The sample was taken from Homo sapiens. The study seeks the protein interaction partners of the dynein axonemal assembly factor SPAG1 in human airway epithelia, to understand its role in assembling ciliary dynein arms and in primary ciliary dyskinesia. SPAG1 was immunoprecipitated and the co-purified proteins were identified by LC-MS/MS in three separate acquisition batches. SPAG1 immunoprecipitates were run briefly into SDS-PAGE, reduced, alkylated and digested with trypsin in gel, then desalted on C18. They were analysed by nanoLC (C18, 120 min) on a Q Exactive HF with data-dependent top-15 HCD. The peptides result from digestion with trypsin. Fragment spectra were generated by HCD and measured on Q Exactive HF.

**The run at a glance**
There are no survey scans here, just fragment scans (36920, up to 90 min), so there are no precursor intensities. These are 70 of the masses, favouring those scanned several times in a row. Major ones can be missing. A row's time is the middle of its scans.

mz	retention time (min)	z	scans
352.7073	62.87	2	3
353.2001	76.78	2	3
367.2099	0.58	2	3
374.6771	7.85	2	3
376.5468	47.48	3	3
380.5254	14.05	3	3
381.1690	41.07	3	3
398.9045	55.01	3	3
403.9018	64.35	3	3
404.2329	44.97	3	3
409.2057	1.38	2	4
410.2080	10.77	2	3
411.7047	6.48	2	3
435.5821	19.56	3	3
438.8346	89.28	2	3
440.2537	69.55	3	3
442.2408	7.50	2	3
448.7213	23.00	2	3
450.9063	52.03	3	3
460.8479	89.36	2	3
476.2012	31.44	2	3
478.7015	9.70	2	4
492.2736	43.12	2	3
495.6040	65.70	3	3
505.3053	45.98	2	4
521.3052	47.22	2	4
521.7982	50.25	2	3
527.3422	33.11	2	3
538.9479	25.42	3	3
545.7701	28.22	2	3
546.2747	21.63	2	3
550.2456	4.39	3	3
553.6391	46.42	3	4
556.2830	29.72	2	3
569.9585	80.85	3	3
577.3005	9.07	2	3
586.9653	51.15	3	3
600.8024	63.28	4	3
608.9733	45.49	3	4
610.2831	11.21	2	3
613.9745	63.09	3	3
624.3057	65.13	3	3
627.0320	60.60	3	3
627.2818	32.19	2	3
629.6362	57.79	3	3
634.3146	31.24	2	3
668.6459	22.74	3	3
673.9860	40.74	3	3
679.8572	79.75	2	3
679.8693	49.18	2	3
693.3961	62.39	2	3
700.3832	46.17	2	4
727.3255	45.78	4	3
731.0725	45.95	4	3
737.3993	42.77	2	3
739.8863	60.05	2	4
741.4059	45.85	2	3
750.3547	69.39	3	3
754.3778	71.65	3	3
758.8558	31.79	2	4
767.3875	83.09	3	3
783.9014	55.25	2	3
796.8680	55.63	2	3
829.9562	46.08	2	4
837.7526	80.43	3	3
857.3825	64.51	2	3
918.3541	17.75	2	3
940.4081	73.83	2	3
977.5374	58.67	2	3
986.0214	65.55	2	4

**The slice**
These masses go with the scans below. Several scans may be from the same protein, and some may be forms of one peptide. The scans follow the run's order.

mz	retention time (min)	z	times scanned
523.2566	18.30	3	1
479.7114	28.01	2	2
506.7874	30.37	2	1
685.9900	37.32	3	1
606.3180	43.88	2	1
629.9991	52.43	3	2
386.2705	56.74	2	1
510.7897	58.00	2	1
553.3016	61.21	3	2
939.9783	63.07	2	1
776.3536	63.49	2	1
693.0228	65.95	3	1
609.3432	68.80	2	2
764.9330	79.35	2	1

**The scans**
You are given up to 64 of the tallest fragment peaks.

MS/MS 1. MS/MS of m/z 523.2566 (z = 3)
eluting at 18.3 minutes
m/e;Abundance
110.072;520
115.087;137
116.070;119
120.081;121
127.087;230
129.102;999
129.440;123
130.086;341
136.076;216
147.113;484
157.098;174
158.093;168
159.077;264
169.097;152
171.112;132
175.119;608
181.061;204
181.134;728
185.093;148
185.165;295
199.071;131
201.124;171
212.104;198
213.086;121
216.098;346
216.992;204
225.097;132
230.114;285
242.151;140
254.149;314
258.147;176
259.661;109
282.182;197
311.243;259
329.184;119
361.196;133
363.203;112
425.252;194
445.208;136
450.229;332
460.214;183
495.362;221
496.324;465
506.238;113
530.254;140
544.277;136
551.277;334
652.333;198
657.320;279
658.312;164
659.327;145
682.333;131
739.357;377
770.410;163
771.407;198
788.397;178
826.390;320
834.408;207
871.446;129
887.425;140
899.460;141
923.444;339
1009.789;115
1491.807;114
Leading candidate: SQSAAVTPSSTTSSTR - 99%
From: Proteasomal ubiquitin receptor ADRM1 (ADRM1, Q16186)
Ion assignments: y(1) +R = 175.119, y(3) +ST = 363.203, y(4) +S = 450.229, y(5) +T = 551.277, y(6) +T = 652.333, y(7) +S = 739.357, y(8) +S = 826.390, y(9) +P = 923.444, b(2) +SQ = 216.098, b(5) +SAA = 445.208, b(6) +V = 544.277, y(1)-NH3 = 158.093, b(2)-NH3 = 199.071, SAA-H2O internal = 212.104, SAA internal = 230.114, AAV internal = 242.151, SAAV internal = 329.184

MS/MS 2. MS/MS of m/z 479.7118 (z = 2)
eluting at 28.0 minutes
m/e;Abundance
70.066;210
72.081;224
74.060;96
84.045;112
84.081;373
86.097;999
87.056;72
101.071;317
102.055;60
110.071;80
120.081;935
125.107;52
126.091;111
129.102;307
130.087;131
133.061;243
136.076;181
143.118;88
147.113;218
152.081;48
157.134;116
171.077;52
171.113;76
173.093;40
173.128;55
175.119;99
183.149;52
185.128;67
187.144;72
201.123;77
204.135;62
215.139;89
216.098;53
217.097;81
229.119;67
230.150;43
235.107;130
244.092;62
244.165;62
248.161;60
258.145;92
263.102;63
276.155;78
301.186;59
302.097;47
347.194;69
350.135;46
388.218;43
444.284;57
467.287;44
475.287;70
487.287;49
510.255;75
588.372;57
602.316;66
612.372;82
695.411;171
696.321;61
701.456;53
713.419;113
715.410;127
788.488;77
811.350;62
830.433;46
Leading candidate: FDADYAEK - 99%
From: Sulfotransferase 1A1 (SULT1A1, P50225) (or a close relative)
Ion assignments: y(1) +K = 147.113, y(2) +E = 276.155, y(3) +A = 347.194, y(4) +Y = 510.255, y(6) +AD = 696.321, y(7) +D = 811.350, b(2) +FD = 263.102, y(1)-H2O = 129.102, y(1)-NH3 = 130.087, y(2)-H2O = 258.145, a(2) = 235.107, DAD internal = 302.097, ADY internal = 350.135, Imm-E-H2O = 84.045, Imm-K-NH3 = 84.081, Imm-E = 102.055, Imm-F = 120.081, Imm-Y = 136.076

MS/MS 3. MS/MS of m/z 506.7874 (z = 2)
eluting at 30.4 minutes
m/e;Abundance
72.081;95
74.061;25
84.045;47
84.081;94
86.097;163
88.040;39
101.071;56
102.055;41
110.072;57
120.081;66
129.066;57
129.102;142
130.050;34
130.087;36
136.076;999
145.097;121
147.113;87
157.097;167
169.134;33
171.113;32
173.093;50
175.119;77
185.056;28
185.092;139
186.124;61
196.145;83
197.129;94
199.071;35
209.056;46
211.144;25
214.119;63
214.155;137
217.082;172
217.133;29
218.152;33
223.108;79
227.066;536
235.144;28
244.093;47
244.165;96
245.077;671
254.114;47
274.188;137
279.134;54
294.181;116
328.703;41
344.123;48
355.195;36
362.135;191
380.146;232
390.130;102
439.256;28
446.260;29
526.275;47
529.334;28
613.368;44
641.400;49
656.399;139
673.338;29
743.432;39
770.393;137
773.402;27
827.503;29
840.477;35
Leading candidate: TAPSPLVEAK - 90%
From: DENN domain-containing protein 1A (DENND1A, Q8TEH3)
Ion assignments: y(1) +K = 147.113, y(2) +A = 218.152, y(4) +VE = 446.260, y(6) +PL = 656.399, y(6)++ = 328.703, y(7) +S = 743.432, y(8) +P = 840.477, b(2) +TA = 173.093, y(1)-H2O = 129.102, y(1)-NH3 = 130.087, a(1) = 74.061, a(2) = 145.097, Imm-V = 72.081, Imm-E-H2O = 84.045, Imm-K-NH3 = 84.081, Imm-L/I = 86.097, Imm-E = 102.055

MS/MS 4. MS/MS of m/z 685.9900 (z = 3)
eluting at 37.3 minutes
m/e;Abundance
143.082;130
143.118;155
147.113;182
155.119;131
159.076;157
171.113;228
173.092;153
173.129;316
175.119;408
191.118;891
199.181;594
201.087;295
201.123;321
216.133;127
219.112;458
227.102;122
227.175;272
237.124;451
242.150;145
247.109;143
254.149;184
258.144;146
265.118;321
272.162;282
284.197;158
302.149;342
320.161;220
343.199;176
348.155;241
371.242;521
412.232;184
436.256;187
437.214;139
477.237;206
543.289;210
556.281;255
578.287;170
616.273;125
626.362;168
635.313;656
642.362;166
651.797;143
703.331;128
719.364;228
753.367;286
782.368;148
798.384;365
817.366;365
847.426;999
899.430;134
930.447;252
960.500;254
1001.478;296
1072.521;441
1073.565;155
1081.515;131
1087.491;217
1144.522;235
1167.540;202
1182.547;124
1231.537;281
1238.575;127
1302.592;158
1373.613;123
Leading candidate: AFTYTVAASGGGGVNM(+15.99)GSHQK - 99%
From: Gamma-adducin (ADD3, Q9UEY8)
Ion assignments: y(1) +K = 147.113, y(3) +HQ = 412.232, y(5) +GS = 556.281, y(6) +M(+15.99) = 703.331, y(7) +N = 817.366, y(11) = 1087.491, y(12) +G = 1144.522, y(13) +S = 1231.537, y(13)++ = 616.273, y(14) +A = 1302.592, y(14)++ = 651.797, y(15) +A = 1373.613, b(2) +AF = 219.112, b(3) +T = 320.161, y(2)-NH3 = 258.144, y(7)-CH4SO = 753.367, b(3)-H2O = 302.149, a(2) = 191.118, VAA internal = 242.150, TVA-H2O internal = 254.149, TVA internal = 272.162, TVAA internal = 343.199

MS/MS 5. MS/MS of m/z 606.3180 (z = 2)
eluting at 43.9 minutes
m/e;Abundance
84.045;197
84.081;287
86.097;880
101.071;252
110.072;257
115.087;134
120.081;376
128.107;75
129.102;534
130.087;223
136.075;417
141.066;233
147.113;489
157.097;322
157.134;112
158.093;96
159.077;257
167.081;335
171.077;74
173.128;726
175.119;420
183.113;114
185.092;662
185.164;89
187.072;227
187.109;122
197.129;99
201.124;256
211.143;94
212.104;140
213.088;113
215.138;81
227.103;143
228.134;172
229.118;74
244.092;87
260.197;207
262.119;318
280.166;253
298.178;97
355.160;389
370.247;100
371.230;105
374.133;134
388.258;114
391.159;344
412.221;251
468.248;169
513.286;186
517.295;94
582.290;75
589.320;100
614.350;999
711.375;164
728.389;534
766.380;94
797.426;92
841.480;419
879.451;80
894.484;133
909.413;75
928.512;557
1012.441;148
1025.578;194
Leading candidate: ADPSLNPEQLK - 99%
From: Protein kinase C and casein kinase substrate in neurons protein 2 (PACSIN2, Q9UNF0)
Ion assignments: y(1) +K = 147.113, y(2) +L = 260.197, y(3) +Q = 388.258, y(4) +E = 517.295, y(5) +P = 614.350, y(6) +N = 728.389, y(7) +L = 841.480, y(8) +S = 928.512, y(9) +P = 1025.578, y(9)++ = 513.286, b(2) +AD = 187.072, y(1)-H2O = 129.102, y(1)-NH3 = 130.087, y(3)-H2O = 370.247, y(3)-NH3 = 371.230, y(6)-NH3 = 711.375, a(2) = 159.077, PSL-H2O internal = 280.166, PSL internal = 298.178, PEQ internal = 355.160, PSLN internal = 412.221, PEQL internal = 468.248, Imm-E-H2O = 84.045, Imm-K-NH3 = 84.081, Imm-L/I = 86.097, Imm-Q = 101.071

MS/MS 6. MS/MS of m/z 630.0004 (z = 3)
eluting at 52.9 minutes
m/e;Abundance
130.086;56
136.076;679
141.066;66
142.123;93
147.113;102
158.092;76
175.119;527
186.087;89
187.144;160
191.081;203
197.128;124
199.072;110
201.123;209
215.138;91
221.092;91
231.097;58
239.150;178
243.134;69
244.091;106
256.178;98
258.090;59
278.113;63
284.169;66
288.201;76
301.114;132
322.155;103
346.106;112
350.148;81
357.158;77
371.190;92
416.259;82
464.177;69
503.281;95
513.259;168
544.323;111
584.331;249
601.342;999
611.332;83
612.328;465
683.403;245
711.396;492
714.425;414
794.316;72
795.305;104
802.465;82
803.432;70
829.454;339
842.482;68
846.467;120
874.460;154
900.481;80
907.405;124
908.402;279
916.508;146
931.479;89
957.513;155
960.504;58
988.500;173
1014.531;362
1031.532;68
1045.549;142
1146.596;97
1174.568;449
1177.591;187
Leading candidate: VRPC(+57.02)VVYGGADIGQQIR - 99%
From: ATP-dependent RNA helicase DDX3X (DDX3X, O00571) (or a close relative)
Ion assignments: y(1) +R = 175.119, y(2) +I = 288.201, y(3) +Q = 416.259, y(4) +Q = 544.323, y(5) +G = 601.342, y(6) +I = 714.425, y(7) +D = 829.454, y(8) +A = 900.481, y(9) +G = 957.513, y(10) +G = 1014.531, y(11) +Y = 1177.591, b(2) +VR = 256.178, b(4) +PC(+57.02) = 513.259, b(5) +V = 612.328, b(6) +V = 711.396, b(7) +Y = 874.460, b(8) +G = 931.479, b(9) +G = 988.500, b(11) +AD = 1174.568, y(1)-NH3 = 158.092, b(2)-NH3 = 239.150, a(5) = 584.331, a(6) = 683.403, a(7) = 846.467, a(9) = 960.504, GQ internal = 186.087, YG internal = 221.092, GAD internal = 244.091, PC(+57.02) internal = 258.090, YGG internal = 278.113, GGAD internal = 301.114, PC(+57.02)V internal = 357.158, Imm-Y = 136.076
Looks chimeric with: ITENSIVENLK/2 at m/z 630.35, with y(1) = 147.113, b(2) = 215.138, y(4) = 503.281, y(7) = 802.465, y(8) = 916.508, y(9) = 1045.549, y(10) = 1146.596

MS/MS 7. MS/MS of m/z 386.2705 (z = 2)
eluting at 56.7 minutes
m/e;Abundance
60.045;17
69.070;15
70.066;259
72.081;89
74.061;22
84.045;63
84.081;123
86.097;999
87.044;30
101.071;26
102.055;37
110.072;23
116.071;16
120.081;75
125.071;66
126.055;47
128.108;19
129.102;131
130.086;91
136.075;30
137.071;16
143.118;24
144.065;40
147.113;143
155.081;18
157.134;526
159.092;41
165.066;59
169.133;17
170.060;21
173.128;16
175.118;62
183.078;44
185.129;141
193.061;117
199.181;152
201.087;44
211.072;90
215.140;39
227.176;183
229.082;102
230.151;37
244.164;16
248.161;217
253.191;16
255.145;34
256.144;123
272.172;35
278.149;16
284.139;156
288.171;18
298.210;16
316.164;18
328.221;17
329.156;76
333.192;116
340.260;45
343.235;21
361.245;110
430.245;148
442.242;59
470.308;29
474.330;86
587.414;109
Leading candidate: ALLLLTK - 50%; or AILILTK - 50%
Leucine and isoleucine cannot be told apart here.
From: Transcription factor ETV6 (ETV6, P41212) (or a close relative)
Ion assignments (best match): y(1) +K = 147.113, y(2) +T = 248.161, y(3) +L = 361.245, y(4) +L = 474.330, y(5) +L = 587.414, b(2) +AL = 185.129, b(3) +L = 298.210, y(1)-H2O = 129.102, y(1)-NH3 = 130.086, y(2)-H2O = 230.151, y(3)-H2O = 343.235, a(2) = 157.134, LL-CO internal = 199.181, LT internal = 215.140, LL internal = 227.176, LLT internal = 328.221, LLL internal = 340.260, Imm-T = 74.061, Imm-K-NH3 = 84.081, Imm-L/I = 86.097

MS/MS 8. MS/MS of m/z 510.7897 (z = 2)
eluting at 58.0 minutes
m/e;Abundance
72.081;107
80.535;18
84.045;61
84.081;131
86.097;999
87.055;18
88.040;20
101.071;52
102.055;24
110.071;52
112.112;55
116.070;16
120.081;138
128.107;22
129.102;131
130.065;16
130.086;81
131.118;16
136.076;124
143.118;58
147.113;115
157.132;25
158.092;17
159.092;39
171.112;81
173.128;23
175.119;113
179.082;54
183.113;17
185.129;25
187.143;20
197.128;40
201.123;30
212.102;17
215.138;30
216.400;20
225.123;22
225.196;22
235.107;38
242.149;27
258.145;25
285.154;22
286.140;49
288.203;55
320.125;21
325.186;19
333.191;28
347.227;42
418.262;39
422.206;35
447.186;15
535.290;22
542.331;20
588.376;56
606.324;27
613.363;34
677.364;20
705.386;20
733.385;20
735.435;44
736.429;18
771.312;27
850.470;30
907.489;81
Leading candidate: IGDFGLATVK - 99%
From: Serine/threonine-protein kinase A-Raf (ARAF, P10398) (or a close relative)
Ion assignments: y(1) +K = 147.113, y(3) +TV = 347.227, y(4) +A = 418.262, y(6) +GL = 588.376, y(7) +F = 735.435, y(8) +D = 850.470, y(9) +G = 907.489, b(2) +IG = 171.112, b(3) +D = 286.140, y(1)-H2O = 129.102, y(1)-NH3 = 130.086, a(2) = 143.118, a(3) = 258.145, LA-CO internal = 157.132, TV-CO internal = 173.128, TV-H2O internal = 183.113, LA internal = 185.129, TV internal = 201.123, GLA internal = 242.149, GDF internal = 320.125, Imm-V = 72.081, Imm-K-NH3 = 84.081, Imm-L/I = 86.097, Imm-D = 88.040, Imm-F = 120.081

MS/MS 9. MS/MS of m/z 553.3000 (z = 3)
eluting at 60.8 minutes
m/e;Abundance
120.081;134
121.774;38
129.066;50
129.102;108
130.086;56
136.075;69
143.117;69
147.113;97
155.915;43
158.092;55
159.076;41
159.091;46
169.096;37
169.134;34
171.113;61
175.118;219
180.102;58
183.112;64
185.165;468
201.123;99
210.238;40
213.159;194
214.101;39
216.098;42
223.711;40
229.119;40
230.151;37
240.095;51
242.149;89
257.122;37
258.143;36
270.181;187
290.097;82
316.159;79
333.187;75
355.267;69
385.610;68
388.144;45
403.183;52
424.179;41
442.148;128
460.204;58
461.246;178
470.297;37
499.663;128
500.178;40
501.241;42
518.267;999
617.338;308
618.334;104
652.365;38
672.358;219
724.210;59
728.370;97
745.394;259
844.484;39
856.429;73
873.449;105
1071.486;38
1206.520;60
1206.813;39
Leading candidate: VIGLSSDLQQVGGASAR - 99%
From: Eukaryotic translation initiation factor 3 subunit F (EIF3F, O00303)
Ion assignments: y(1) +R = 175.118, y(3) +SA = 333.187, y(5) +GA = 461.246, y(6) +G = 518.267, y(7) +V = 617.338, y(8) +Q = 745.394, y(9) +Q = 873.449, b(2) +VI = 213.159, b(3) +G = 270.181, b(5) +LS = 470.297, b(7) +SD = 672.358, y(1)-NH3 = 158.092, y(3)-NH3 = 316.159, y(6)-NH3 = 501.241, y(8)-NH3 = 728.370, y(9)-NH3 = 856.429, a(2) = 185.165, GA internal = 129.066, IG-CO internal = 143.117, AS internal = 159.076, IG internal = 171.113, LS-H2O internal = 183.112, LS internal = 201.123, GAS internal = 216.098, DL internal = 229.119, LQ internal = 242.149, QQ internal = 257.122, GLS internal = 258.143, SSD internal = 290.097, LSSD internal = 403.183

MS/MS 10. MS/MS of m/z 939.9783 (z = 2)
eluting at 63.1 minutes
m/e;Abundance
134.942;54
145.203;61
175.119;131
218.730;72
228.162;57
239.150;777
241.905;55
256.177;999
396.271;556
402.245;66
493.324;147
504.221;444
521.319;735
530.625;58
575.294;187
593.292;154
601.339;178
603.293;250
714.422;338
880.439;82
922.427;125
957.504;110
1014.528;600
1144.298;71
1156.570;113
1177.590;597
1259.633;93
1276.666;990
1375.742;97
Compared with scan 6, this peptide measures about 9.04 Da lighter. Shared peaks include that scan's b(2), y(1), y(5), y(6), y(9), y(10) and y(11). Moved by the same mass: that scan's b(4) to 504.221, b(5) to 603.293, b(8) to 922.427.
Leading candidate: VRPC(+47.98)VVYGGADIGQQIR - 85%
From: ATP-dependent RNA helicase DDX3X (DDX3X, O00571) (or a close relative)
Ion assignments: y(1) +R = 175.119, y(5) = 601.339, y(6) +I = 714.422, y(9) +GAD = 957.504, y(10) +G = 1014.528, y(11) +Y = 1177.590, y(12) +V = 1276.666, y(13) +V = 1375.742, b(2) +VR = 256.177, b(4) +PC(+47.98) = 504.221, b(5) +V = 603.293, b(8) +VYG = 922.427, y(12)-NH3 = 1259.633, b(2)-NH3 = 239.150, a(5) = 575.294

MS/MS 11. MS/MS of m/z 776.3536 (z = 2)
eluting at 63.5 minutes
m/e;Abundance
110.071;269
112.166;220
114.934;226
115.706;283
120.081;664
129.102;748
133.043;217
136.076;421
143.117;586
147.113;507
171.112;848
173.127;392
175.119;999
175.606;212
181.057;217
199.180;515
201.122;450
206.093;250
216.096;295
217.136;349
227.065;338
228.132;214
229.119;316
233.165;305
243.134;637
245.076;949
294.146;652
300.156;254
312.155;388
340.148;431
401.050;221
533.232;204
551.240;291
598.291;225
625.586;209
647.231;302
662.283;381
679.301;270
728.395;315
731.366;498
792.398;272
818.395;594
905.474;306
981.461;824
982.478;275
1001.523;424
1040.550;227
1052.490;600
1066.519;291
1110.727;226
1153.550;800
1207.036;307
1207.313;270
Leading candidate: EDLEC(+57.02)LIQEQM(+15.99)K - 99%
From: Gamma-adducin (ADD3, Q9UEY8)
Ion assignments: y(1) +K = 147.113, y(2) +M(+15.99) = 294.146, y(4) +EQ = 551.240, y(5) +Q = 679.301, y(6) +I = 792.398, y(7) +L = 905.474, b(2) +ED = 245.076, b(5) +LEC(+57.02) = 647.231, y(1)-H2O = 129.102, y(4)-H2O = 533.232, y(5)-NH3 = 662.283, y(6)-CH4SO = 728.395, b(2)-H2O = 227.065, b(3)-H2O = 340.148, Imm-C(cam) = 133.043

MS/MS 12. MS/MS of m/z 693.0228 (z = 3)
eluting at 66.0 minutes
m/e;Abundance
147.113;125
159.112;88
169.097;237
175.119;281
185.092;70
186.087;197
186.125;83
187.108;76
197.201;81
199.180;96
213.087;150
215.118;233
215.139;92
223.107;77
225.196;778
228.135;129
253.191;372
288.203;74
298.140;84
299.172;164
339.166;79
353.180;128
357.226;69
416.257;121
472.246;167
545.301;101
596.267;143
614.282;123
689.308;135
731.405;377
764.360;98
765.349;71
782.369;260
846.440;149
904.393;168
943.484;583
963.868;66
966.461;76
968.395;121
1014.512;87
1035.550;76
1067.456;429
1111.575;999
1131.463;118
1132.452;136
Leading candidate: QDVSPSPALAPAPDSVEQLR - 99%
From: DENN domain-containing protein 1A (DENND1A, Q8TEH3)
Ion assignments: y(1) +R = 175.119, y(2) +L = 288.203, y(3) +Q = 416.257, y(4) +E = 545.301, y(6) +SV = 731.405, y(7) +D = 846.440, y(8) +P = 943.484, y(8)++ = 472.246, y(9) +A = 1014.512, y(10) +P = 1111.575, b(6) = 614.282, b(8) +PA = 782.369, b(6)-H2O = 596.267, b(8)-H2O = 764.360, b(8)-NH3 = 765.349, VS-CO internal = 159.112, PA internal = 169.097, SP internal = 185.092, VS internal = 187.108, PD internal = 213.087, PSPA internal = 353.180

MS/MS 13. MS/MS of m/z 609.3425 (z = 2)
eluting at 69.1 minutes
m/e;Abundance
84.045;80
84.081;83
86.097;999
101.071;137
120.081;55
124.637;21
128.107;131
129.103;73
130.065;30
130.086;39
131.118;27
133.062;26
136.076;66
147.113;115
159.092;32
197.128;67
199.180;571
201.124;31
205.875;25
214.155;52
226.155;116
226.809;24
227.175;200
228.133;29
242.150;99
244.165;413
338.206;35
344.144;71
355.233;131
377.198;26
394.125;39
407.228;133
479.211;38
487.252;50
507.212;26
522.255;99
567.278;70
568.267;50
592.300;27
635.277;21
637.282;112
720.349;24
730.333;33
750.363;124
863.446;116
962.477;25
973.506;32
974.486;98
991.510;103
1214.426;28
Leading candidate: IIQLLDDYPK - 99%
From: Large ribosomal subunit protein uL10 (RPLP0, P05388) (or a close relative)
Ion assignments: y(1) +K = 147.113, y(2) +P = 244.165, y(3) +Y = 407.228, y(4) +D = 522.255, y(5) +D = 637.282, y(6) +L = 750.363, y(7) +L = 863.446, y(8) +Q = 991.510, b(2) +II = 227.175, b(3) +Q = 355.233, y(1)-H2O = 129.103, y(1)-NH3 = 130.086, y(2)-H2O = 226.155, y(8)-H2O = 973.506, y(8)-NH3 = 974.486, y(8)-H2O++ = 487.252, b(3)-NH3 = 338.206, a(2) = 199.180, IQ-CO internal = 214.155, IQ internal = 242.150, LDD internal = 344.144, DDY internal = 394.125, Imm-Q-NH3 = 84.045, Imm-K-NH3 = 84.081, Imm-L/I = 86.097, Imm-Q = 101.071, Imm-Y = 136.076

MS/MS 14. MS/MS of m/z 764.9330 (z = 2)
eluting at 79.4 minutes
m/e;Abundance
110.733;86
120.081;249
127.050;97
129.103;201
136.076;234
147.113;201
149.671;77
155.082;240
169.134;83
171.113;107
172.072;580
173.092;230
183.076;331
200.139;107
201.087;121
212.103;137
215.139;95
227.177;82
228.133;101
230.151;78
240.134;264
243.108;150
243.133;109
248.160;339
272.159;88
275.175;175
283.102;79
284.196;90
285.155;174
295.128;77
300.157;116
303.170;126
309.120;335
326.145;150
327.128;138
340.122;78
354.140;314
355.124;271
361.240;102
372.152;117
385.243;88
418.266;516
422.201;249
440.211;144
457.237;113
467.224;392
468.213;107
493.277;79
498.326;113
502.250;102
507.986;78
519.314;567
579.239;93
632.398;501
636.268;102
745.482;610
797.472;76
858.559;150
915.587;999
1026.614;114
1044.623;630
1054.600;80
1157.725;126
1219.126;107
Leading candidate: EAGNLEGILLTGLTK - 99%
From: GATOR2 complex protein MIOS (MIOS, Q9NXC5)
Ion assignments: y(1) +K = 147.113, y(2) +T = 248.160, y(3) +L = 361.240, y(4) +G = 418.266, y(5) +T = 519.314, y(6) +L = 632.398, y(7) +L = 745.482, y(8) +I = 858.559, y(9) +G = 915.587, y(10) +E = 1044.623, y(11) +L = 1157.725, b(2) +EA = 201.087, b(4) +GN = 372.152, y(1)-H2O = 129.103, y(2)-H2O = 230.151, y(10)-H2O = 1026.614, b(2)-H2O = 183.076, b(4)-H2O = 354.140, b(4)-NH3 = 355.124, b(5)-H2O = 467.224, b(5)-NH3 = 468.213, a(2) = 173.092, GI internal = 171.113, GN internal = 172.072, NL-CO internal = 200.139, LT internal = 215.139, IL internal = 227.177, NL internal = 228.133, AGN internal = 243.108, LE internal = 243.133, LTG internal = 272.159, GIL internal = 284.196, GNL internal = 285.155, LEG internal = 300.157, LLTG internal = 385.243

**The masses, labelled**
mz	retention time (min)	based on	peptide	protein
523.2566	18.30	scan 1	SQSAAVTPSSTTSSTR	ADRM1
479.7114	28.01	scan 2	FDADYAEK	SULT1A1 (or a close relative)
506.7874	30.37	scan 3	TAPSPLVEAK	DENND1A
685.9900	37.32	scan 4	AFTYTVAASGGGGVNM(+15.99)GSHQK	ADD3
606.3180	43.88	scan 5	ADPSLNPEQLK	PACSIN2
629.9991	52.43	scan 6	VRPC(+57.02)VVYGGADIGQQIR	DDX3X (or a close relative)
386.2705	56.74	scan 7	ALLLLTK (I or L uncertain)	ETV6 (or a close relative)
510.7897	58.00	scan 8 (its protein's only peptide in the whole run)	IGDFGLATVK	ARAF (or a close relative) (rests on one peptide)
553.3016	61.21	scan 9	VIGLSSDLQQVGGASAR	EIF3F
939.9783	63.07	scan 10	VRPC(+47.98)VVYGGADIGQQIR	DDX3X (or a close relative)
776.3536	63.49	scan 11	EDLEC(+57.02)LIQEQM(+15.99)K	ADD3
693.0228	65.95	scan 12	QDVSPSPALAPAPDSVEQLR	DENND1A
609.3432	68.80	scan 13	IIQLLDDYPK	RPLP0 (or a close relative)
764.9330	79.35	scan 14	EAGNLEGILLTGLTK	MIOS

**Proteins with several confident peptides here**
- Scans 3 and 12: 2 peptides of DENN domain-containing protein 1A (DENND1A, Q8TEH3). These scans cover residues 470-479 and 983-1002 of its 1009 residues.
- Scans 4 and 11: 2 peptides of Gamma-adducin (ADD3, Q9UEY8). These scans cover residues 69-80 and 343-363 of its 706 residues.